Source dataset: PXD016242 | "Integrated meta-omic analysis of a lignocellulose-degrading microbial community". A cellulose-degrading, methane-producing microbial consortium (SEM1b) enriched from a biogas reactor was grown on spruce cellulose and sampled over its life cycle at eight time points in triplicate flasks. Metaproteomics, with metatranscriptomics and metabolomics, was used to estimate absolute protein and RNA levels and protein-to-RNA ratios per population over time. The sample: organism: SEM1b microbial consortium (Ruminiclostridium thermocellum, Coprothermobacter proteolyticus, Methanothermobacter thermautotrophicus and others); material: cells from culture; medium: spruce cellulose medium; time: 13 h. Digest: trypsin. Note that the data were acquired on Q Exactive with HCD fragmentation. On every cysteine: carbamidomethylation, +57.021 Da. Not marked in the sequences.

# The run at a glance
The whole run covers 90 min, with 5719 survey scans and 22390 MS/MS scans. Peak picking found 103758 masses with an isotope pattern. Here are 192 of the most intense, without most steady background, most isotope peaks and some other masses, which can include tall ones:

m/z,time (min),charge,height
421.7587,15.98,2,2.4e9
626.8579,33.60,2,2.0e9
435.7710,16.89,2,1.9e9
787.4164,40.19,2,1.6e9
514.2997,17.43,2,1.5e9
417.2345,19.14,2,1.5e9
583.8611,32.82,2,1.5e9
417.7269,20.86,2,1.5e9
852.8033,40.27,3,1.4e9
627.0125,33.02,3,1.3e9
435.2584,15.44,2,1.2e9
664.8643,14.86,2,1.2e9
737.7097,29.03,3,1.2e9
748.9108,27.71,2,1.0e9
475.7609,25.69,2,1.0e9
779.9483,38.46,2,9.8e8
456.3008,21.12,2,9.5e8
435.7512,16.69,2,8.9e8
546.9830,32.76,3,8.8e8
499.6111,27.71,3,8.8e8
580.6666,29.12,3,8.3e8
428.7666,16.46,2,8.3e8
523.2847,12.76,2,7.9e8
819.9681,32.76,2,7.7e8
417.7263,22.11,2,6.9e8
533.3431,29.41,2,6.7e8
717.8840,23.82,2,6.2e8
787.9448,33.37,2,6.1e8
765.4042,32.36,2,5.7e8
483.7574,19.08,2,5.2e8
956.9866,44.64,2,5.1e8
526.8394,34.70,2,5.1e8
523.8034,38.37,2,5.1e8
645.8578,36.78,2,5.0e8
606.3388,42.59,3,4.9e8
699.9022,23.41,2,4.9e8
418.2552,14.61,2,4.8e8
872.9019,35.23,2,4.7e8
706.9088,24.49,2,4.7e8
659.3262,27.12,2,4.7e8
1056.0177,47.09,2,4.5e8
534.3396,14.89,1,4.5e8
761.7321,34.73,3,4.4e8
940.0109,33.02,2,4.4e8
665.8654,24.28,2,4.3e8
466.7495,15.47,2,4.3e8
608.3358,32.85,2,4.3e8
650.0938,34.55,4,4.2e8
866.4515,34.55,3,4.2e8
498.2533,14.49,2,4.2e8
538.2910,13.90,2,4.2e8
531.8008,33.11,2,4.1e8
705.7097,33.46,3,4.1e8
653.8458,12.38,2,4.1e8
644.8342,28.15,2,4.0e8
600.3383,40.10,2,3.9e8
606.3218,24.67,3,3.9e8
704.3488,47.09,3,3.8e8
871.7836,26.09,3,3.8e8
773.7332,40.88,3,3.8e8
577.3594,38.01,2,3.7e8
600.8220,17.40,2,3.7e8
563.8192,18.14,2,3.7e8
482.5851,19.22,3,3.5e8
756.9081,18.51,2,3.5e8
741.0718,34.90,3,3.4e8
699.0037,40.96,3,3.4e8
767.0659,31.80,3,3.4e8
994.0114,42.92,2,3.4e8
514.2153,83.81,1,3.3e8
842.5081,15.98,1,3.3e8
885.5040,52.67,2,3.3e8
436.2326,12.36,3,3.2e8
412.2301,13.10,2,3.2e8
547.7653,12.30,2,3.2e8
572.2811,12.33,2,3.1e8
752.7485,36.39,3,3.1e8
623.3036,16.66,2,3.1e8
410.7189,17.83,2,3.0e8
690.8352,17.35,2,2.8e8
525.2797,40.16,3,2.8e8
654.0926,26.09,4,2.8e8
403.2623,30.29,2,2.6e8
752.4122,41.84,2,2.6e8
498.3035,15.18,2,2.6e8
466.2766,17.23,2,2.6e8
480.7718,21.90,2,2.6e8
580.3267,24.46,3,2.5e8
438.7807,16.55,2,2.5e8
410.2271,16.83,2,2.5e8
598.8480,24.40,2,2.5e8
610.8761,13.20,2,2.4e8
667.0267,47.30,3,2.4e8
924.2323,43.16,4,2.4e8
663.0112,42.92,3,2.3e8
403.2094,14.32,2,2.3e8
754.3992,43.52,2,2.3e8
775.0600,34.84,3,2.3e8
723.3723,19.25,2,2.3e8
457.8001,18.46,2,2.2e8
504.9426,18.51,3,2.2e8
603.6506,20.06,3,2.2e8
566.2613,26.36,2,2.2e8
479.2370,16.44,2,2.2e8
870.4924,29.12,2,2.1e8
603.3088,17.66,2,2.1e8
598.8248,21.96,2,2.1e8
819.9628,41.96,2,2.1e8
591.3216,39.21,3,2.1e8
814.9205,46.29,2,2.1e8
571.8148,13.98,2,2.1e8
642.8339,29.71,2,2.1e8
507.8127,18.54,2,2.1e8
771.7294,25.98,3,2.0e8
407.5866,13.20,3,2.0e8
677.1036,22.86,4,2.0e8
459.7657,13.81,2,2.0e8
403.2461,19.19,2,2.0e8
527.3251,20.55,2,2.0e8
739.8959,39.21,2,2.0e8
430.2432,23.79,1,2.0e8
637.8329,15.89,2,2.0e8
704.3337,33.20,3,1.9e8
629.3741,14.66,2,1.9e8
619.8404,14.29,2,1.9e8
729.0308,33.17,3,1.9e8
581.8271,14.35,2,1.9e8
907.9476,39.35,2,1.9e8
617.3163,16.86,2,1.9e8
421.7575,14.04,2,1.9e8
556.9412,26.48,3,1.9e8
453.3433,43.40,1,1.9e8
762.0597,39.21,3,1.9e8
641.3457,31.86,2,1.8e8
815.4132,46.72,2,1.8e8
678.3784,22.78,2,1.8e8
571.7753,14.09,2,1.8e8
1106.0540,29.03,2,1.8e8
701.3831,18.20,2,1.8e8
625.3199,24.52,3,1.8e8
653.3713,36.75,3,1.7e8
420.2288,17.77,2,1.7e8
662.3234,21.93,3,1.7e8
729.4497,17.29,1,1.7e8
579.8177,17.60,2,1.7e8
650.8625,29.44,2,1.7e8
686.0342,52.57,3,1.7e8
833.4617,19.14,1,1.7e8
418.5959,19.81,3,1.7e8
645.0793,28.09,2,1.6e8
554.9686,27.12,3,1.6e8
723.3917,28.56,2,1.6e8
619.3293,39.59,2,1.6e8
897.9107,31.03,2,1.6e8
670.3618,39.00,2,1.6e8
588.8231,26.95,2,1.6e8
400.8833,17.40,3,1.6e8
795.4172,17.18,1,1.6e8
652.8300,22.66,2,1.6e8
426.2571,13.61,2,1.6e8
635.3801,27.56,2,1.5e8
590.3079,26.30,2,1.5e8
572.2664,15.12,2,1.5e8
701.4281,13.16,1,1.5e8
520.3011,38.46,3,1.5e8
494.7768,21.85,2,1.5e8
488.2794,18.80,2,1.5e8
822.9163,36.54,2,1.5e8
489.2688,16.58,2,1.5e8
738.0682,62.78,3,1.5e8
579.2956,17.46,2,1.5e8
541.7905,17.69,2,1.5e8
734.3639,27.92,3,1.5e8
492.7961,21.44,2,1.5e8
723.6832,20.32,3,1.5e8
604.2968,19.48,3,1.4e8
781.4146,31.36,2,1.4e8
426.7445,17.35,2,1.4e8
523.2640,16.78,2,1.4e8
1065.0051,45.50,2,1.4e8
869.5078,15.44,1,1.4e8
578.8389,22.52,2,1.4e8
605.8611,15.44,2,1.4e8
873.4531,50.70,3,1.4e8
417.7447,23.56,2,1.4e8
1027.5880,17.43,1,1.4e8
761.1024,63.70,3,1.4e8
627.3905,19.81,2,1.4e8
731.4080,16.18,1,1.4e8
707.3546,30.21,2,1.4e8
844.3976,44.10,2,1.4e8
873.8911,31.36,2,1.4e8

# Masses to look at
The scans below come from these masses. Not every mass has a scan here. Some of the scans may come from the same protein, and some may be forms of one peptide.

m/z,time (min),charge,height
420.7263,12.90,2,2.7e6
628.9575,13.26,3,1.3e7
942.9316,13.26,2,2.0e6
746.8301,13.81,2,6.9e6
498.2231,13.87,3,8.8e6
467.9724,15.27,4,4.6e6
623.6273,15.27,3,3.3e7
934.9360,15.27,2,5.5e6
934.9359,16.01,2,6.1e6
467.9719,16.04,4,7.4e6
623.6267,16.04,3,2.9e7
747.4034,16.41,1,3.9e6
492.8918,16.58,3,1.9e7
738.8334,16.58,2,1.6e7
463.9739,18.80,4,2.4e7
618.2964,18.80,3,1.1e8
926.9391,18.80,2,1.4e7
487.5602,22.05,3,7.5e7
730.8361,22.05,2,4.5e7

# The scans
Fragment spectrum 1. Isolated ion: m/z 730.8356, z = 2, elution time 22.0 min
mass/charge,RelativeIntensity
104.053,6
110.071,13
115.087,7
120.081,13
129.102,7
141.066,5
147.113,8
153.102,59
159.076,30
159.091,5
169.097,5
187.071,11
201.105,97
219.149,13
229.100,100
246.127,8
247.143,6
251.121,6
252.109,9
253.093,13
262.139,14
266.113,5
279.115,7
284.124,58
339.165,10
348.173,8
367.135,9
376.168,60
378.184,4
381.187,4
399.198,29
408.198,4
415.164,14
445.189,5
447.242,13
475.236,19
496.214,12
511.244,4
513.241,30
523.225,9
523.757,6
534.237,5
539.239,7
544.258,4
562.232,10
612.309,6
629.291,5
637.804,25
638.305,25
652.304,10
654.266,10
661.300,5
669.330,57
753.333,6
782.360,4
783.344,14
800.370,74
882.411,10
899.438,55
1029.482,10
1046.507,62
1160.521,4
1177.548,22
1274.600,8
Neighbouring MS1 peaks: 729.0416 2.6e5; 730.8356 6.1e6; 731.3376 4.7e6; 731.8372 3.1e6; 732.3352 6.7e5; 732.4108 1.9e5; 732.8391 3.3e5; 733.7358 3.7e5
Suggested sequence: DAPMFVMGVNHDK, 99%
Protein: Glyceraldehyde-3-phosphate dehydrogenase (Cthe_0137, A3DBP9, Acetivibrio thermocellus)
Fragment ions: 147.113 (y1+), 262.139 (y2+), 399.198 (y3+), 513.241 (y4+), 612.309 (y5+), 669.330 (y6+), 800.370 (y7+), 899.438 (y8+), 1046.507 (y9+), 523.757 (y9++), 1177.548 (y10+), 1274.600 (y11+), 637.804 (y11++), 187.071 (b2+), 284.124 (b3+), 415.164 (b4+), 562.232 (b5+), 661.300 (b6+), 129.102 (y1-H2O+), 381.187 (y3-H2O+), 496.214 (y4-NH3+), 652.304 (y6-NH3+), 782.360 (y7-H2O+), 783.344 (y7-NH3+), 882.411 (y8-NH3+), 1029.482 (y9-NH3+), 1160.521 (y10-NH3+), 629.291 (y11-NH3++), 266.113 (b3-H2O+), 159.076 (a2+), 534.237 (a5+), 169.097 (AP internal), 201.105 (PM-CO internal), 219.149 (FV-CO internal), 229.100 (PM internal), 247.143 (FV internal), 251.121 (MF-CO internal), 252.109 (NH internal), 253.093 (HD internal), 279.115 (MF internal), 367.135 (NHD internal), 376.168 (PMF internal), 378.184 (MFV internal), 408.198 (GVNH internal), 475.236 (PMFV internal), 104.053 (immonium M), 110.071 (immonium H), 120.081 (immonium F), 638.305 (y11++ iso1)

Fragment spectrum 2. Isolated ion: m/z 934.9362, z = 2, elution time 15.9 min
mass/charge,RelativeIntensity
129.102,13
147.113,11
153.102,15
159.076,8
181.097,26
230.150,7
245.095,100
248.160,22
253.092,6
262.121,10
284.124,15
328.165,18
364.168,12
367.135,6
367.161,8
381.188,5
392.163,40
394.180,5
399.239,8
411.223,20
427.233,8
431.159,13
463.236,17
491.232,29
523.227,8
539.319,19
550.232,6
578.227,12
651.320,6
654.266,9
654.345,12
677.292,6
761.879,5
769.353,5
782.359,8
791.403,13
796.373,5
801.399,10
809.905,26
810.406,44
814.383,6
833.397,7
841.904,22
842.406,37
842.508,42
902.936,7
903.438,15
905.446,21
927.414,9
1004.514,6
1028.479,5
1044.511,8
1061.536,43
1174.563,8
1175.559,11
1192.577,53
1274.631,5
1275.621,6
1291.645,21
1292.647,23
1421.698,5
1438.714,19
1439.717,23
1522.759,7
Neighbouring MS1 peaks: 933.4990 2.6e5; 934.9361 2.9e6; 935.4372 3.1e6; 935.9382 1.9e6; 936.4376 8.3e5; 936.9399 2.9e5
Compared with scan 1, the neutral mass is about 408.20 Da heavier. The peaks in common include scan 1's b3+ and y1+. Moved by the same mass, divided by the ion's charge: that scan's y11++ to 841.904 (y14++ here).
Suggested sequence: DAPM(ox)FVMGVNHDKYTK, 99%
Protein: Glyceraldehyde-3-phosphate dehydrogenase (Cthe_0137, A3DBP9, Acetivibrio thermocellus)
Fragment ions: 147.113 (y1+), 248.160 (y2+), 411.223 (y3+), 539.319 (y4+), 654.345 (y5+), 791.403 (y6+), 905.446 (y7+), 1004.514 (y8+), 1061.536 (y9+), 1192.577 (y10+), 1291.645 (y11+), 1438.714 (y12+), 841.904 (y14++), 284.124 (b3+), 431.159 (b4+), 578.227 (b5+), 677.292 (b6+), 129.102 (y1-H2O+), 230.150 (y2-H2O+), 1044.511 (y9-NH3+), 1174.563 (y10-H2O+), 1175.559 (y10-NH3+), 1421.698 (y12-NH3+), 809.905 (y14-CH4SO++), 833.397 (y14-NH3++), 367.161 (b4-CH4SO+), 159.076 (a2+), 550.232 (a5+), 902.936 (parent-CH4SO++), 367.135 (NHD internal), 381.188 (HDK internal), 392.163 (PM(ox)F internal), 394.180 (M(ox)FV internal), 491.232 (PM(ox)FV internal), 810.406 (y14-CH4SO++ iso1), 842.406 (y14++ iso1), 903.438 (parent-CH4SO++ iso1), 1292.647 (y11+ iso1), 1439.717 (y12+ iso1)

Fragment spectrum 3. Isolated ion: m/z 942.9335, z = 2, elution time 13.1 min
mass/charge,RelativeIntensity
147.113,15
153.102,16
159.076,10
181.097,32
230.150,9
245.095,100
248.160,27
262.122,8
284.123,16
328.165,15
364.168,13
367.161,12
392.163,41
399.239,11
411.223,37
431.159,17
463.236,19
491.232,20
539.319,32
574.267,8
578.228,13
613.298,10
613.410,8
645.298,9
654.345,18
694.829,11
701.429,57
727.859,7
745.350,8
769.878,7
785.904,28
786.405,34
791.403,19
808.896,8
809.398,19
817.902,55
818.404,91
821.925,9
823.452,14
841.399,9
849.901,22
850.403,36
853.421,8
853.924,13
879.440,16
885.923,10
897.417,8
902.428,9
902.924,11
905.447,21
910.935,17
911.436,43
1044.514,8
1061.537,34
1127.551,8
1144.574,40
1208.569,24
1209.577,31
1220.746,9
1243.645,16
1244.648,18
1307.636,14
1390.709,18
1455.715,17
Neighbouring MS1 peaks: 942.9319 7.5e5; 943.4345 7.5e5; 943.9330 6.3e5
Against scan 2, the neutral mass is about 15.99 Da heavier. Shared peaks include that scan's y1+, y2+, y3+, y4+, y5+, y6+, y7+ and y9+. Shifted by that mass, divided by the ion's charge: that scan's y10+ to 1208.569, y11+ to 1307.636, y14++ to 849.901.
Suggested sequence: DAPM(ox)FVM(ox)GVNHDKYTK, 99%
Protein: Glyceraldehyde-3-phosphate dehydrogenase (Cthe_0137, A3DBP9, Acetivibrio thermocellus)
Fragment ions: 147.113 (y1+), 248.160 (y2+), 411.223 (y3+), 539.319 (y4+), 654.345 (y5+), 791.403 (y6+), 905.447 (y7+), 1061.537 (y9+), 1208.569 (y10+), 1307.636 (y11+), 727.859 (y12++), 849.901 (y14++), 284.123 (b3+), 431.159 (b4+), 578.228 (b5+), 230.150 (y2-H2O+), 1044.514 (y9-NH3+), 1144.574 (y10-CH4SO+), 1243.645 (y11-CH4SO+), 1390.709 (y12-CH4SO+), 817.902 (y14-CH4SO++), 367.161 (b4-CH4SO+), 613.298 (b6-CH4SO+), 159.076 (a2+), 910.935 (parent-CH4SO++), 392.163 (PM(ox)F internal), 491.232 (PM(ox)FV internal), 818.404 (y14-CH4SO++ iso1), 850.403 (y14++ iso1), 1209.577 (y10+ iso1), 1244.648 (y11-CH4SO+ iso1)

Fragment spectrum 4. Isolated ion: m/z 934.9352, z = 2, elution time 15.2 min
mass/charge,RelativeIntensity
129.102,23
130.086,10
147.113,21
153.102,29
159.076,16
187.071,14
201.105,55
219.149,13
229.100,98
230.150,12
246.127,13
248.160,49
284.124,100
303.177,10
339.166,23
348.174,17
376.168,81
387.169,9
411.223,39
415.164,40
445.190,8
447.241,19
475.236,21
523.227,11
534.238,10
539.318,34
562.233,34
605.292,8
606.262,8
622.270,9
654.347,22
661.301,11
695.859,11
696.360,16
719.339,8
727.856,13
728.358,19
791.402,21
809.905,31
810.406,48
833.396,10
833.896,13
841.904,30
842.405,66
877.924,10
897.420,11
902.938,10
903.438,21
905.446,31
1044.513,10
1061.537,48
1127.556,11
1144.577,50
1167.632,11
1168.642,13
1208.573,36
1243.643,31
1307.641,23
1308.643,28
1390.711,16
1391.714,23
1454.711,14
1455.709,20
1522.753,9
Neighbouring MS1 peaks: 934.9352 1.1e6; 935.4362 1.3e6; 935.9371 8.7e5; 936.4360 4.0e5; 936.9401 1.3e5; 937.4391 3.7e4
The same precursor as scan 2. A modification may sit on another residue here, which would move the fragments between the two sites. The peaks in common include scan 2's y2+, y3+, y4+, y5+, y6+, y7+, y9+ and y14++.
Suggested sequence: DAPMFVM(ox)GVNHDKYTK, 99%
Protein: Glyceraldehyde-3-phosphate dehydrogenase (Cthe_0137, A3DBP9, Acetivibrio thermocellus)
Fragment ions: 147.113 (y1+), 248.160 (y2+), 411.223 (y3+), 539.318 (y4+), 654.347 (y5+), 791.402 (y6+), 905.446 (y7+), 1061.537 (y9+), 1208.573 (y10+), 1307.641 (y11+), 1454.711 (y12+), 727.856 (y12++), 841.904 (y14++), 187.071 (b2+), 284.124 (b3+), 415.164 (b4+), 562.233 (b5+), 661.301 (b6+), 129.102 (y1-H2O+), 130.086 (y1-NH3+), 230.150 (y2-H2O+), 1044.513 (y9-NH3+), 1144.577 (y10-CH4SO+), 1243.643 (y11-CH4SO+), 1390.711 (y12-CH4SO+), 695.859 (y12-CH4SO++), 719.339 (y12-NH3++), 809.905 (y14-CH4SO++), 833.396 (y14-NH3++), 159.076 (a2+), 387.169 (a4+), 534.238 (a5+), 902.938 (parent-CH4SO++), 201.105 (PM-CO internal), 229.100 (PM internal), 376.168 (PMF internal), 475.236 (PMFV internal), 622.270 (PMFVM(ox) internal), 696.360 (y12-CH4SO++ iso1), 728.358 (y12++ iso1), 810.406 (y14-CH4SO++ iso1), 833.896 (y14-NH3++ iso1), 903.438 (parent-CH4SO++ iso1), 1308.643 (y11+ iso1), 1391.714 (y12-CH4SO+ iso1), 1455.709 (y12+ iso1)

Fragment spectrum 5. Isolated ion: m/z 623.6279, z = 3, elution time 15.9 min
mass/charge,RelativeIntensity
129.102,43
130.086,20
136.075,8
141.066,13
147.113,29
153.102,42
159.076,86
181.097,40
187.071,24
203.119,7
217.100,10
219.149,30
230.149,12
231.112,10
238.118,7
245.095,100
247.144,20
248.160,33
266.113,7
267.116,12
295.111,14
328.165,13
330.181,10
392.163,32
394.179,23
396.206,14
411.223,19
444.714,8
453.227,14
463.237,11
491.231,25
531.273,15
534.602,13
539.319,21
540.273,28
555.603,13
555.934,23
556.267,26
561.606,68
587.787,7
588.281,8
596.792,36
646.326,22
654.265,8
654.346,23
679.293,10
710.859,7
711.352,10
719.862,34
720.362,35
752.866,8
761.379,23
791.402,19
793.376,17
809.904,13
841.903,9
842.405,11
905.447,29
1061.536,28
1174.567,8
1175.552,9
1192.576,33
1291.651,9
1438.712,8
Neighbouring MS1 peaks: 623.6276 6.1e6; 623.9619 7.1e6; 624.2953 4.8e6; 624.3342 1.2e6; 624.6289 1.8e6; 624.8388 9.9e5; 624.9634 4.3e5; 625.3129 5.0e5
The same neutral mass as scan 2, in a different charge state and at about the same time. Shared peaks include that scan's y5+, y6+, y7+, y9+, y10+, y11+, y12+ and y14++.
Suggested sequence: DAPM(ox)FVMGVNHDKYTK, 99%
Protein: Glyceraldehyde-3-phosphate dehydrogenase (Cthe_0137, A3DBP9, Acetivibrio thermocellus)
Fragment ions: 147.113 (y1+), 248.160 (y2+), 411.223 (y3+), 539.319 (y4+), 654.346 (y5+), 791.402 (y6+), 396.206 (y6++), 905.447 (y7+), 453.227 (y7++), 1061.536 (y9+), 531.273 (y9++), 1192.576 (y10+), 596.792 (y10++), 1291.651 (y11+), 646.326 (y11++), 1438.712 (y12+), 719.862 (y12++), 793.376 (y13++), 841.903 (y14++), 561.606 (y14+++), 187.071 (b2+), 129.102 (y1-H2O+), 130.086 (y1-NH3+), 230.149 (y2-H2O+), 444.714 (y7-NH3++), 1174.567 (y10-H2O+), 1175.552 (y10-NH3+), 587.787 (y10-H2O++), 588.281 (y10-NH3++), 710.859 (y12-H2O++), 711.352 (y12-NH3++), 761.379 (y13-CH4SO++), 809.904 (y14-CH4SO++), 266.113 (b3-H2O+), 159.076 (a2+), 217.100 (PM(ox)-CO internal), 219.149 (FV-CO internal), 245.095 (PM(ox) internal), 247.144 (FV internal), 267.116 (M(ox)F-CO internal), 295.111 (M(ox)F internal), 392.163 (PM(ox)F internal), 394.179 (M(ox)FV internal), 491.231 (PM(ox)FV internal), 679.293 (PM(ox)FVMG internal), 136.075 (immonium Y), 720.362 (y12++ iso1), 842.405 (y14++ iso1)

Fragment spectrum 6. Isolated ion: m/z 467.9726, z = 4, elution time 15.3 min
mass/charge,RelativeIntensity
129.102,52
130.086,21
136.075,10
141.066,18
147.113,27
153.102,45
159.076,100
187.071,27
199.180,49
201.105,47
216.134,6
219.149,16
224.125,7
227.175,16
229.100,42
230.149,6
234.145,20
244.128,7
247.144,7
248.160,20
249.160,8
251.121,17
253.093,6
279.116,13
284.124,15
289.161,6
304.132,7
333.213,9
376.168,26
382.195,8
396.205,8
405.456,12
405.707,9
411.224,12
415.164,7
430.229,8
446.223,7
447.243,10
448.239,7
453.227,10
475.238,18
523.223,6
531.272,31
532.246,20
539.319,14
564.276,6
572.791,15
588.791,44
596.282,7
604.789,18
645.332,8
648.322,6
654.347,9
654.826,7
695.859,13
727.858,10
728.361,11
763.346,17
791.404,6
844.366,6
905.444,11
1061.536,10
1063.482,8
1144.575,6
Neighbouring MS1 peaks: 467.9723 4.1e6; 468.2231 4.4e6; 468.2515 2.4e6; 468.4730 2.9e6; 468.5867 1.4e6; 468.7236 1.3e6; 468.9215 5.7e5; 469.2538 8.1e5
The same neutral mass as scan 5, at another charge. A modification may sit on another residue here, which would move the fragments between the two sites. Shared peaks include scan 5's y4+, y5+, y6+, y6++, y7+, y7++, y9+ and y9++.
Suggested sequence: DAPMFVM(ox)GVNHDKYTK, 99%
Protein: Glyceraldehyde-3-phosphate dehydrogenase (Cthe_0137, A3DBP9, Acetivibrio thermocellus)
Fragment ions: 147.113 (y1+), 248.160 (y2+), 411.224 (y3+), 539.319 (y4+), 654.347 (y5+), 791.404 (y6+), 396.205 (y6++), 905.444 (y7+), 453.227 (y7++), 1061.536 (y9+), 531.272 (y9++), 604.789 (y10++), 727.858 (y12++), 187.071 (b2+), 284.124 (b3+), 415.164 (b4+), 129.102 (y1-H2O+), 130.086 (y1-NH3+), 230.149 (y2-H2O+), 1144.575 (y10-CH4SO+), 572.791 (y10-CH4SO++), 596.282 (y10-NH3++), 695.859 (y12-CH4SO++), 159.076 (a2+), 304.132 (VM(ox)G internal), 376.168 (PMF internal), 475.238 (PMFV internal), 136.075 (immonium Y), 728.361 (y12++ iso1)

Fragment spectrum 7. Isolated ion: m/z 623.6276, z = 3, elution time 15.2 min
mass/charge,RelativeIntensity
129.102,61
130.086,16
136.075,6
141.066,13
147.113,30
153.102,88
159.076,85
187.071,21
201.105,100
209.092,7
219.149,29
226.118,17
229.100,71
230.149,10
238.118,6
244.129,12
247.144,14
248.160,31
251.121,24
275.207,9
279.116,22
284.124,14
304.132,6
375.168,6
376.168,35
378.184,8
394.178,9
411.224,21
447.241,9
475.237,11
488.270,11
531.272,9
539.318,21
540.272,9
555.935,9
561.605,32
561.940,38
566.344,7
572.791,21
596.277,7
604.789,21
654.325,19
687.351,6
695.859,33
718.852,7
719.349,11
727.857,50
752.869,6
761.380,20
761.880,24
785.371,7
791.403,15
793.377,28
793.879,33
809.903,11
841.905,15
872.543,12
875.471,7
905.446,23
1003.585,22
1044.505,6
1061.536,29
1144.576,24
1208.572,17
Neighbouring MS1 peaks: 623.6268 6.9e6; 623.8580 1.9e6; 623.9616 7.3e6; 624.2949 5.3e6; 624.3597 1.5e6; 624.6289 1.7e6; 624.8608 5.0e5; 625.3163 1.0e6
Same neutral mass as scan 6, at another charge and at about the same time. The peaks in common include scan 6's y3+, y4+, y6+, y7+, y9+, y9++, y10++ and y12++.
Suggested sequence: DAPMFVM(ox)GVNHDKYTK, 99%
Protein: Glyceraldehyde-3-phosphate dehydrogenase (Cthe_0137, A3DBP9, Acetivibrio thermocellus)
Fragment ions: 147.113 (y1+), 248.160 (y2+), 411.224 (y3+), 539.318 (y4+), 791.403 (y6+), 905.446 (y7+), 1061.536 (y9+), 531.272 (y9++), 1208.572 (y10+), 604.789 (y10++), 654.325 (y11++), 727.857 (y12++), 793.377 (y13++), 841.905 (y14++), 561.605 (y14+++), 187.071 (b2+), 284.124 (b3+), 129.102 (y1-H2O+), 130.086 (y1-NH3+), 230.149 (y2-H2O+), 1044.505 (y9-NH3+), 1144.576 (y10-CH4SO+), 572.791 (y10-CH4SO++), 596.277 (y10-NH3++), 695.859 (y12-CH4SO++), 718.852 (y12-H2O++), 719.349 (y12-NH3++), 761.380 (y13-CH4SO++), 809.903 (y14-CH4SO++), 159.076 (a2+), 304.132 (VM(ox)G internal), 376.168 (PMF internal), 378.184 (MFV internal), 394.178 (FVM(ox) internal), 475.237 (PMFV internal), 136.075 (immonium Y), 561.940 (y14+++ iso1), 761.880 (y13-CH4SO++ iso1), 793.879 (y13++ iso1)

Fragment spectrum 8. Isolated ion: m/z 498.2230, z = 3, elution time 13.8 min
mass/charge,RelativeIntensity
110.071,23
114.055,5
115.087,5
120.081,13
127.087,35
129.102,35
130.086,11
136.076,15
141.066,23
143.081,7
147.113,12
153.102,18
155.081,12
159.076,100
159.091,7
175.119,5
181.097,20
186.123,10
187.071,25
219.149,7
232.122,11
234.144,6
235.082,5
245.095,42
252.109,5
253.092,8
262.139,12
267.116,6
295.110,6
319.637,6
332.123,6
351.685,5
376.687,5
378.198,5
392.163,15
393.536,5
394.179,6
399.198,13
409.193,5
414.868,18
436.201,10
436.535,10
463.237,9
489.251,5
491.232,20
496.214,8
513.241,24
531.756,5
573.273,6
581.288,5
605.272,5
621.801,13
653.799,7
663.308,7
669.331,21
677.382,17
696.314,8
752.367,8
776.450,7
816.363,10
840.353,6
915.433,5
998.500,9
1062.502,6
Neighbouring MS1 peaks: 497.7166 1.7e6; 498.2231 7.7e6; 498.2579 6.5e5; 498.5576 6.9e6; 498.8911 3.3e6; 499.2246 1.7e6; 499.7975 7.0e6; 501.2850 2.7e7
Against scan 1, this peptide measures about 31.99 Da heavier. Shared peaks include that scan's b2+, y1+, y2+, y3+, y4+ and y6+. Moved by the same mass, divided by the ion's charge: that scan's y11++ to 653.799.
Suggested sequence: DAPM(ox)FVM(ox)GVNHDK, 99%
Protein: Glyceraldehyde-3-phosphate dehydrogenase (Cthe_0137, A3DBP9, Acetivibrio thermocellus)
Fragment ions: 147.113 (y1+), 262.139 (y2+), 399.198 (y3+), 513.241 (y4+), 669.331 (y6+), 816.363 (y7+), 915.433 (y8+), 1062.502 (y9+), 531.756 (y9++), 605.272 (y10++), 653.799 (y11++), 436.201 (y11+++), 187.071 (b2+), 129.102 (y1-H2O+), 130.086 (y1-NH3+), 496.214 (y4-NH3+), 752.367 (y7-CH4SO+), 998.500 (y9-CH4SO+), 573.273 (y10-CH4SO++), 621.801 (y11-CH4SO++), 159.076 (a2+), 392.163 (PM(ox)F internal), 394.179 (M(ox)FV internal), 491.232 (PM(ox)FV internal), 110.071 (immonium H), 120.081 (immonium F), 436.535 (y11+++ iso1)

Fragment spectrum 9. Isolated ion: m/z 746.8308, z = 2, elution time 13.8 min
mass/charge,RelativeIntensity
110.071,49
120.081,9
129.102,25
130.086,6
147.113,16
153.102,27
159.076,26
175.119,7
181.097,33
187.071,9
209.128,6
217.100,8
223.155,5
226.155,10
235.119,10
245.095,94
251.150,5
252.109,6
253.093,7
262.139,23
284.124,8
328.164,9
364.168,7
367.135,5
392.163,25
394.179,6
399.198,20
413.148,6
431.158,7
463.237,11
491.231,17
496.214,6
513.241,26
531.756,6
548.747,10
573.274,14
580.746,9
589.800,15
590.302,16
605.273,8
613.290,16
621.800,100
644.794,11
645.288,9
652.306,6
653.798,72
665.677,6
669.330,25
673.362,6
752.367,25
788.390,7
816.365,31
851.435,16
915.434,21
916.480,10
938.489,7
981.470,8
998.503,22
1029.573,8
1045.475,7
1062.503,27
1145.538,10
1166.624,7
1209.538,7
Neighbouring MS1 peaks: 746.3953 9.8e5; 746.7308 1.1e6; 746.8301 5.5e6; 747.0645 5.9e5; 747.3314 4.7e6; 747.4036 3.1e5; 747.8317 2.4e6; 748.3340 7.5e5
Same neutral mass as scan 8, in a different charge state and at about the same time. The peaks in common include scan 8's y4+, y6+, y7+, y8+, y9+, y9++, y10++ and y11++.
Suggested sequence: DAPM(ox)FVM(ox)GVNHDK, 99%
Protein: Glyceraldehyde-3-phosphate dehydrogenase (Cthe_0137, A3DBP9, Acetivibrio thermocellus)
Fragment ions: 147.113 (y1+), 262.139 (y2+), 399.198 (y3+), 513.241 (y4+), 669.330 (y6+), 816.365 (y7+), 915.434 (y8+), 1062.503 (y9+), 531.756 (y9++), 1209.538 (y10+), 605.273 (y10++), 653.798 (y11++), 187.071 (b2+), 284.124 (b3+), 431.158 (b4+), 129.102 (y1-H2O+), 130.086 (y1-NH3+), 496.214 (y4-NH3+), 652.306 (y6-NH3+), 752.367 (y7-CH4SO+), 851.435 (y8-CH4SO+), 998.503 (y9-CH4SO+), 1045.475 (y9-NH3+), 1145.538 (y10-CH4SO+), 573.274 (y10-CH4SO++), 621.800 (y11-CH4SO++), 644.794 (y11-H2O++), 645.288 (y11-NH3++), 413.148 (b4-H2O+), 159.076 (a2+), 217.100 (PM(ox)-CO internal), 245.095 (PM(ox) internal), 252.109 (NH internal), 253.093 (HD internal), 367.135 (NHD internal), 392.163 (PM(ox)F internal), 394.179 (M(ox)FV internal), 491.231 (PM(ox)FV internal), 110.071 (immonium H), 120.081 (immonium F)

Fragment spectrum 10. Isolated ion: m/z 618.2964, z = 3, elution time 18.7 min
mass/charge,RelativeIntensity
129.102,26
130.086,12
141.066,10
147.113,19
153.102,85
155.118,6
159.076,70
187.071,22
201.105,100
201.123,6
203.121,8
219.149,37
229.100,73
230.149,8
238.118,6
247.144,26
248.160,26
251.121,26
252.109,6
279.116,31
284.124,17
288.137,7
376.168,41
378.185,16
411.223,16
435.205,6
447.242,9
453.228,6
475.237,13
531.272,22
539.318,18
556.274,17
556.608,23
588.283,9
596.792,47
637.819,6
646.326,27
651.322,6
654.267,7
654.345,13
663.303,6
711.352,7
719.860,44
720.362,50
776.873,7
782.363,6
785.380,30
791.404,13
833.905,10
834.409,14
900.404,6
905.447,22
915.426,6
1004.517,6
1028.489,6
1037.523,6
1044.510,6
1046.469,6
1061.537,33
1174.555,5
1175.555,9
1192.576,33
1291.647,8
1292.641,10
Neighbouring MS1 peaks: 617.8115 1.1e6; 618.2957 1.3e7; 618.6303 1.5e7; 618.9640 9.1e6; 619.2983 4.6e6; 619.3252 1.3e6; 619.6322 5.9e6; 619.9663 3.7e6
Compared with scan 4, the neutral mass is about 15.99 Da lighter. The peaks in common include that scan's y1+, y2+, y3+, y4+, y5+, y6+, y7+ and y9+. Moved by the same mass, divided by the ion's charge: scan 4's y10+ to 1192.576, y11+ to 1291.647, y12++ to 719.860, y14++ to 833.905.
Suggested sequence: DAPMFVMGVNHDKYTK, 99%
Protein: Glyceraldehyde-3-phosphate dehydrogenase (Cthe_0137, A3DBP9, Acetivibrio thermocellus)
Fragment ions: 147.113 (y1+), 248.160 (y2+), 411.223 (y3+), 539.318 (y4+), 654.345 (y5+), 791.404 (y6+), 905.447 (y7+), 453.228 (y7++), 1004.517 (y8+), 1061.537 (y9+), 531.272 (y9++), 1192.576 (y10+), 596.792 (y10++), 1291.647 (y11+), 646.326 (y11++), 719.860 (y12++), 785.380 (y13++), 833.905 (y14++), 556.274 (y14+++), 187.071 (b2+), 284.124 (b3+), 129.102 (y1-H2O+), 130.086 (y1-NH3+), 230.149 (y2-H2O+), 1044.510 (y9-NH3+), 1174.555 (y10-H2O+), 1175.555 (y10-NH3+), 588.283 (y10-NH3++), 637.819 (y11-NH3++), 711.352 (y12-NH3++), 776.873 (y13-NH3++), 159.076 (a2+), 201.105 (PM-CO internal), 219.149 (FV-CO internal), 229.100 (PM internal), 247.144 (FV internal), 251.121 (MF-CO internal), 252.109 (NH internal), 279.116 (MF internal), 288.137 (VMG internal), 376.168 (PMF internal), 378.185 (MFV internal), 435.205 (FVMG internal), 475.237 (PMFV internal), 663.303 (PMFVMG internal), 556.608 (y14+++ iso1), 720.362 (y12++ iso1), 834.409 (y14++ iso1), 1292.641 (y11+ iso1)

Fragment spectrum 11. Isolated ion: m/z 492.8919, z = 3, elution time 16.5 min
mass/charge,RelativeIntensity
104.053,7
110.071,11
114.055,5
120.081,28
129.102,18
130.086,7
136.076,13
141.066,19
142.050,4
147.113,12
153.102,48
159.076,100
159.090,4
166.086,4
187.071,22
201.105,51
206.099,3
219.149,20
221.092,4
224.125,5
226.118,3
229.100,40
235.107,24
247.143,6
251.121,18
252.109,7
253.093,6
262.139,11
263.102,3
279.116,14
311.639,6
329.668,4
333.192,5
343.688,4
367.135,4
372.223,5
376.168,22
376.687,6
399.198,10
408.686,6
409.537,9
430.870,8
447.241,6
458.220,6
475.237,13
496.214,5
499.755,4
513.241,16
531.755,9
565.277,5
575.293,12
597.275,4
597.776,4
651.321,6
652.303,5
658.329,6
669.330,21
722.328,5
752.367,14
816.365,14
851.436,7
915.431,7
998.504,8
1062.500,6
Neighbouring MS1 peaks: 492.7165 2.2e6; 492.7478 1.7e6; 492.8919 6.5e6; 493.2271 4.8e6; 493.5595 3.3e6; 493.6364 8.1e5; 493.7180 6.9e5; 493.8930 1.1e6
Against scan 9, the neutral mass is about 15.99 Da lighter. Recurring here: that scan's y2+, y3+, y4+, y6+, y7+, y8+, y9+ and y9++. Shifted by that mass, divided by the ion's charge: scan 9's y10++ to 597.275.
Suggested sequence: DAPMFVM(ox)GVNHDK, 99%
Protein: Glyceraldehyde-3-phosphate dehydrogenase (Cthe_0137, A3DBP9, Acetivibrio thermocellus)
Fragment ions: 147.113 (y1+), 262.139 (y2+), 399.198 (y3+), 513.241 (y4+), 669.330 (y6+), 816.365 (y7+), 408.686 (y7++), 915.431 (y8+), 458.220 (y8++), 1062.500 (y9+), 531.755 (y9++), 597.275 (y10++), 430.870 (y11+++), 187.071 (b2+), 129.102 (y1-H2O+), 130.086 (y1-NH3+), 496.214 (y4-NH3+), 651.321 (y6-H2O+), 652.303 (y6-NH3+), 752.367 (y7-CH4SO+), 376.687 (y7-CH4SO++), 851.436 (y8-CH4SO+), 998.504 (y9-CH4SO+), 499.755 (y9-CH4SO++), 565.277 (y10-CH4SO++), 159.076 (a2+), 367.135 (NHD internal), 376.168 (PMF internal), 475.237 (PMFV internal), 104.053 (immonium M), 110.071 (immonium H), 120.081 (immonium F), 597.776 (y10++ iso1)

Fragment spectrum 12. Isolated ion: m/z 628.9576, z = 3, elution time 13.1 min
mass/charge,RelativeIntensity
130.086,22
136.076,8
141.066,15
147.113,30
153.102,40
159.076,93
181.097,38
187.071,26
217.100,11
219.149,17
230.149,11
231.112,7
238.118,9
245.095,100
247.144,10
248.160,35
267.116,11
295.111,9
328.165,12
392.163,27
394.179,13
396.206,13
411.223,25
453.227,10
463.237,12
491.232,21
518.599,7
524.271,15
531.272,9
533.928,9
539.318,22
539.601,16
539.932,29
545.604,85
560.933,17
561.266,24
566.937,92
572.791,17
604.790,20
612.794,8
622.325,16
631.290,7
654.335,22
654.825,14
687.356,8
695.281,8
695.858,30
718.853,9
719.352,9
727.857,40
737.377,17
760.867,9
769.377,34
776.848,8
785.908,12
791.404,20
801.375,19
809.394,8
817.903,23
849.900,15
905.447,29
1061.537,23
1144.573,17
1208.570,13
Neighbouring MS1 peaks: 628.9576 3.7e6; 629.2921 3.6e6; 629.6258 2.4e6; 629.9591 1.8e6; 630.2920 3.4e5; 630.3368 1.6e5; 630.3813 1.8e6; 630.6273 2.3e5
The same neutral mass as scan 3, in a different charge state and at about the same time. Shared peaks include that scan's y3+, y4+, y6+, y7+, y9+, y10+, y12++ and y14++.
Suggested sequence: DAPM(ox)FVM(ox)GVNHDKYTK, 99%
Protein: Glyceraldehyde-3-phosphate dehydrogenase (Cthe_0137, A3DBP9, Acetivibrio thermocellus)
Fragment ions: 147.113 (y1+), 248.160 (y2+), 411.223 (y3+), 539.318 (y4+), 791.404 (y6+), 396.206 (y6++), 905.447 (y7+), 453.227 (y7++), 1061.537 (y9+), 531.272 (y9++), 1208.570 (y10+), 604.790 (y10++), 727.857 (y12++), 801.375 (y13++), 849.900 (y14++), 566.937 (y14+++), 187.071 (b2+), 130.086 (y1-NH3+), 230.149 (y2-H2O+), 1144.573 (y10-CH4SO+), 572.791 (y10-CH4SO++), 695.858 (y12-CH4SO++), 718.853 (y12-H2O++), 769.377 (y13-CH4SO++), 817.903 (y14-CH4SO++), 159.076 (a2+), 392.163 (PM(ox)F internal), 394.179 (M(ox)FV internal), 491.232 (PM(ox)FV internal), 136.076 (immonium Y), 719.352 (y12-H2O++ iso1)

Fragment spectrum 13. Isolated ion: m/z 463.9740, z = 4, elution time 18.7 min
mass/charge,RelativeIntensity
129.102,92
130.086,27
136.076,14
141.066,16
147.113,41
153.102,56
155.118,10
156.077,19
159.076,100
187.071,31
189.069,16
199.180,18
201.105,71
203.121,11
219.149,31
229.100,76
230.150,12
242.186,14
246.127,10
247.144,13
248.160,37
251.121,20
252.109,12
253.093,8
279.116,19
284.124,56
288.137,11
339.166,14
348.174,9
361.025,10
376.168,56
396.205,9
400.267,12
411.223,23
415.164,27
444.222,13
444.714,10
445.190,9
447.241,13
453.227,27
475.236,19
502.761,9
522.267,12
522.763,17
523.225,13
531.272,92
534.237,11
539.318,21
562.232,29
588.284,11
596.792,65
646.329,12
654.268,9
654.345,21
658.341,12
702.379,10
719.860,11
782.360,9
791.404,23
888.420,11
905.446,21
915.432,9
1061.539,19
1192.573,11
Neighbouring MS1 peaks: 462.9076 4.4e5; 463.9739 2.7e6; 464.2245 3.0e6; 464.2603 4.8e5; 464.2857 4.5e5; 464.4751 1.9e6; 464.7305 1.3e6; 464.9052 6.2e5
The same neutral mass as scan 10, in a different charge state and at about the same time. Recurring here: that scan's y7+, y7++, y9+, y9++, y10+, y10++, y11++ and y12++.
Suggested sequence: DAPMFVMGVNHDKYTK, 99%
Protein: Glyceraldehyde-3-phosphate dehydrogenase (Cthe_0137, A3DBP9, Acetivibrio thermocellus)
Fragment ions: 147.113 (y1+), 248.160 (y2+), 411.223 (y3+), 539.318 (y4+), 654.345 (y5+), 791.404 (y6+), 396.205 (y6++), 905.446 (y7+), 453.227 (y7++), 502.761 (y8++), 1061.539 (y9+), 531.272 (y9++), 1192.573 (y10+), 596.792 (y10++), 646.329 (y11++), 719.860 (y12++), 187.071 (b2+), 284.124 (b3+), 415.164 (b4+), 562.232 (b5+), 129.102 (y1-H2O+), 130.086 (y1-NH3+), 230.150 (y2-H2O+), 888.420 (y7-NH3+), 444.222 (y7-H2O++), 444.714 (y7-NH3++), 522.267 (y9-H2O++), 522.763 (y9-NH3++), 588.284 (y10-NH3++), 159.076 (a2+), 534.237 (a5+), 189.069 (MG internal), 201.105 (PM-CO internal), 219.149 (FV-CO internal), 229.100 (PM internal), 247.144 (FV internal), 251.121 (MF-CO internal), 252.109 (NH internal), 253.093 (HD internal), 279.116 (MF internal), 288.137 (VMG internal), 376.168 (PMF internal), 475.236 (PMFV internal), 136.076 (immonium Y)

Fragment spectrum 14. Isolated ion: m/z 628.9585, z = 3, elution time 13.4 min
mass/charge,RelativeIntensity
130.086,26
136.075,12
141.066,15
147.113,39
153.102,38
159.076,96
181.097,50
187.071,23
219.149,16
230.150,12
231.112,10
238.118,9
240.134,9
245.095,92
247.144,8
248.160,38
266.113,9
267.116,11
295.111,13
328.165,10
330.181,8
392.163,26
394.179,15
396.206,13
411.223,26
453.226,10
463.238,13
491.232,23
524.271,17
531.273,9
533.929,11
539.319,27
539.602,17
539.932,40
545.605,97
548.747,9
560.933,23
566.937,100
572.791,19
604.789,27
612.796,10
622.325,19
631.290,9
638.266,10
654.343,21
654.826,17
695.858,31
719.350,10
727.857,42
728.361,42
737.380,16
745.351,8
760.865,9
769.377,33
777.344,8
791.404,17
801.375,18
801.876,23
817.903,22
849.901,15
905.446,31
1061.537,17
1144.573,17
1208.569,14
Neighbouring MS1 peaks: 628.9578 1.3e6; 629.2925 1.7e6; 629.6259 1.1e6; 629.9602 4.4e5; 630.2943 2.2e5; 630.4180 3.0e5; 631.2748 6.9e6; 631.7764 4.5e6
Same neutral mass as scan 3, in a different charge state and at about the same time. Recurring here: that scan's y4+, y5+, y6+, y7+, y9+, y10+, y12++ and y14++.
Suggested sequence: DAPM(ox)FVM(ox)GVNHDKYTK, 99%
Protein: Glyceraldehyde-3-phosphate dehydrogenase (Cthe_0137, A3DBP9, Acetivibrio thermocellus)
Fragment ions: 147.113 (y1+), 248.160 (y2+), 411.223 (y3+), 539.319 (y4+), 654.343 (y5+), 791.404 (y6+), 396.206 (y6++), 905.446 (y7+), 453.226 (y7++), 1061.537 (y9+), 531.273 (y9++), 1208.569 (y10+), 604.789 (y10++), 727.857 (y12++), 801.375 (y13++), 849.901 (y14++), 566.937 (y14+++), 187.071 (b2+), 130.086 (y1-NH3+), 230.150 (y2-H2O+), 1144.573 (y10-CH4SO+), 572.791 (y10-CH4SO++), 695.858 (y12-CH4SO++), 719.350 (y12-NH3++), 769.377 (y13-CH4SO++), 817.903 (y14-CH4SO++), 266.113 (b3-H2O+), 159.076 (a2+), 392.163 (PM(ox)F internal), 394.179 (M(ox)FV internal), 491.232 (PM(ox)FV internal), 638.266 (PM(ox)FVM(ox) internal), 136.075 (immonium Y), 728.361 (y12++ iso1), 801.876 (y13++ iso1)

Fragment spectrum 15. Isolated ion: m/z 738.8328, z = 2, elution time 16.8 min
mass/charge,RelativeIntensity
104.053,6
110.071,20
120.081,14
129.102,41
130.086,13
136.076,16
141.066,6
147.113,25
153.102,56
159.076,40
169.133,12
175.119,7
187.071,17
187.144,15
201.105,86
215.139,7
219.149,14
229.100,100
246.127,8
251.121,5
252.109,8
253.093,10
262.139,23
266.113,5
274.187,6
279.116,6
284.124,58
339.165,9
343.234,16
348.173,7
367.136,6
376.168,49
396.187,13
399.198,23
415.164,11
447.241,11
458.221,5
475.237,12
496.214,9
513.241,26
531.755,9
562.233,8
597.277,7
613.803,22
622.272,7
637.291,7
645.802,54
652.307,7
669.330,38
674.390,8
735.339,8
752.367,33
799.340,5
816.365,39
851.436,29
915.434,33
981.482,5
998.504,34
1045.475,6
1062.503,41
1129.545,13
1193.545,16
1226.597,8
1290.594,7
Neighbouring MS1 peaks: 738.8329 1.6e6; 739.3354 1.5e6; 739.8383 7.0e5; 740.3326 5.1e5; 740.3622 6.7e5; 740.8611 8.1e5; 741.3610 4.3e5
The same neutral mass as scan 11, at another charge and at about the same time. Shared peaks include that scan's y4+, y6+, y7+, y8+, y8++, y9+, y9++ and y10++.
Suggested sequence: DAPMFVM(ox)GVNHDK, 99%
Protein: Glyceraldehyde-3-phosphate dehydrogenase (Cthe_0137, A3DBP9, Acetivibrio thermocellus)
Fragment ions: 147.113 (y1+), 262.139 (y2+), 399.198 (y3+), 513.241 (y4+), 669.330 (y6+), 816.365 (y7+), 915.434 (y8+), 458.221 (y8++), 1062.503 (y9+), 531.755 (y9++), 1193.545 (y10+), 597.277 (y10++), 1290.594 (y11+), 645.802 (y11++), 187.071 (b2+), 284.124 (b3+), 415.164 (b4+), 562.233 (b5+), 129.102 (y1-H2O+), 130.086 (y1-NH3+), 496.214 (y4-NH3+), 652.307 (y6-NH3+), 752.367 (y7-CH4SO+), 799.340 (y7-NH3+), 851.436 (y8-CH4SO+), 998.504 (y9-CH4SO+), 1045.475 (y9-NH3+), 1129.545 (y10-CH4SO+), 1226.597 (y11-CH4SO+), 613.803 (y11-CH4SO++), 637.291 (y11-NH3++), 266.113 (b3-H2O+), 159.076 (a2+), 201.105 (PM-CO internal), 229.100 (PM internal), 251.121 (MF-CO internal), 252.109 (NH internal), 253.093 (HD internal), 279.116 (MF internal), 367.136 (NHD internal), 376.168 (PMF internal), 475.237 (PMFV internal), 622.272 (PMFVM(ox) internal), 104.053 (immonium M), 110.071 (immonium H), 120.081 (immonium F)

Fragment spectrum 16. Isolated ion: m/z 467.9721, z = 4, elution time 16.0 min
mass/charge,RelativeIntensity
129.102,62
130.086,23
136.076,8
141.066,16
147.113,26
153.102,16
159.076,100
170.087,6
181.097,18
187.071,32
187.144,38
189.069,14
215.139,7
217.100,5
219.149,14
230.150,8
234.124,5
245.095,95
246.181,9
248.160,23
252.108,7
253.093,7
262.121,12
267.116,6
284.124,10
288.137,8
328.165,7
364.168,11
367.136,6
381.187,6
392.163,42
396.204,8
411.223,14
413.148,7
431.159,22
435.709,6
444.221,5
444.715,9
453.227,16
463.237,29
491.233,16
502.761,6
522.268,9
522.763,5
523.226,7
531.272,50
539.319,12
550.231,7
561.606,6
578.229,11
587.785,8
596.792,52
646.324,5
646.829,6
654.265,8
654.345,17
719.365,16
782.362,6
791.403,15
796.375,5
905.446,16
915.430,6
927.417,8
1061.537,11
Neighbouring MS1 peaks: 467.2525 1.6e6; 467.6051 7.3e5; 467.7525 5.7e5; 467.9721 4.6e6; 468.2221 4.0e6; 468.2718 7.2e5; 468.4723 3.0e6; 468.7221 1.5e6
The same neutral mass as scan 2, at another charge and at about the same time. The peaks in common include scan 2's y1+, y2+, y3+, y4+, y5+, y6+, y7+ and y9+.
Suggested sequence: DAPM(ox)FVMGVNHDKYTK, 99%
Protein: Glyceraldehyde-3-phosphate dehydrogenase (Cthe_0137, A3DBP9, Acetivibrio thermocellus)
Fragment ions: 147.113 (y1+), 248.160 (y2+), 411.223 (y3+), 539.319 (y4+), 654.345 (y5+), 791.403 (y6+), 396.204 (y6++), 905.446 (y7+), 453.227 (y7++), 502.761 (y8++), 1061.537 (y9+), 531.272 (y9++), 596.792 (y10++), 646.324 (y11++), 561.606 (y14+++), 187.071 (b2+), 284.124 (b3+), 431.159 (b4+), 578.229 (b5+), 129.102 (y1-H2O+), 130.086 (y1-NH3+), 230.150 (y2-H2O+), 444.221 (y7-H2O++), 444.715 (y7-NH3++), 522.268 (y9-H2O++), 522.763 (y9-NH3++), 587.785 (y10-H2O++), 413.148 (b4-H2O+), 159.076 (a2+), 550.231 (a5+), 189.069 (MG internal), 217.100 (PM(ox)-CO internal), 245.095 (PM(ox) internal), 252.108 (NH internal), 253.093 (HD internal), 288.137 (VMG internal), 367.136 (NHD internal), 381.187 (HDK internal), 392.163 (PM(ox)F internal), 491.233 (PM(ox)FV internal), 136.076 (immonium Y), 646.829 (y11++ iso1)

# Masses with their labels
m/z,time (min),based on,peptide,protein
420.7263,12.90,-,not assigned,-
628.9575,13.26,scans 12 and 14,DAPM(ox)FVM(ox)GVNHDKYTK,Glyceraldehyde-3-phosphate dehydrogenase (A3DBP9)
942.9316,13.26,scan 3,DAPM(ox)FVM(ox)GVNHDKYTK,Glyceraldehyde-3-phosphate dehydrogenase (A3DBP9)
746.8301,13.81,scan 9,DAPM(ox)FVM(ox)GVNHDK,Glyceraldehyde-3-phosphate dehydrogenase (A3DBP9)
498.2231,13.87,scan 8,DAPM(ox)FVM(ox)GVNHDK,Glyceraldehyde-3-phosphate dehydrogenase (A3DBP9)
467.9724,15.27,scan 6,DAPMFVM(ox)GVNHDKYTK,Glyceraldehyde-3-phosphate dehydrogenase (A3DBP9)
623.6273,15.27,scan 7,DAPMFVM(ox)GVNHDKYTK,Glyceraldehyde-3-phosphate dehydrogenase (A3DBP9)
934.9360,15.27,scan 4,DAPMFVM(ox)GVNHDKYTK,Glyceraldehyde-3-phosphate dehydrogenase (A3DBP9)
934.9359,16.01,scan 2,DAPM(ox)FVMGVNHDKYTK,Glyceraldehyde-3-phosphate dehydrogenase (A3DBP9)
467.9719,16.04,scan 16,DAPM(ox)FVMGVNHDKYTK,Glyceraldehyde-3-phosphate dehydrogenase (A3DBP9)
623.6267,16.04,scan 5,DAPM(ox)FVMGVNHDKYTK,Glyceraldehyde-3-phosphate dehydrogenase (A3DBP9)
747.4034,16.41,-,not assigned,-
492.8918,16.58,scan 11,DAPMFVM(ox)GVNHDK,Glyceraldehyde-3-phosphate dehydrogenase (A3DBP9)
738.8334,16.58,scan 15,DAPMFVM(ox)GVNHDK,Glyceraldehyde-3-phosphate dehydrogenase (A3DBP9)
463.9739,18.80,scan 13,DAPMFVMGVNHDKYTK,Glyceraldehyde-3-phosphate dehydrogenase (A3DBP9)
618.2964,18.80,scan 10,DAPMFVMGVNHDKYTK,Glyceraldehyde-3-phosphate dehydrogenase (A3DBP9)
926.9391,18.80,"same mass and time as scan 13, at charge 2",DAPMFVMGVNHDKYTK,Glyceraldehyde-3-phosphate dehydrogenase (A3DBP9)
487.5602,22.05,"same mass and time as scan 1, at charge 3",DAPMFVMGVNHDK,Glyceraldehyde-3-phosphate dehydrogenase (A3DBP9)
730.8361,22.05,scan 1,DAPMFVMGVNHDK,Glyceraldehyde-3-phosphate dehydrogenase (A3DBP9)

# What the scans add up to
- Scans 1, 2, 3, 4, 5, 6, 7, 8, 9, 10, 11, 12, 13, 14, 15 and 16: 2 peptides of Glyceraldehyde-3-phosphate dehydrogenase (Cthe_0137, A3DBP9, Acetivibrio thermocellus). These scans cover residues 126-141 of its 336 residues.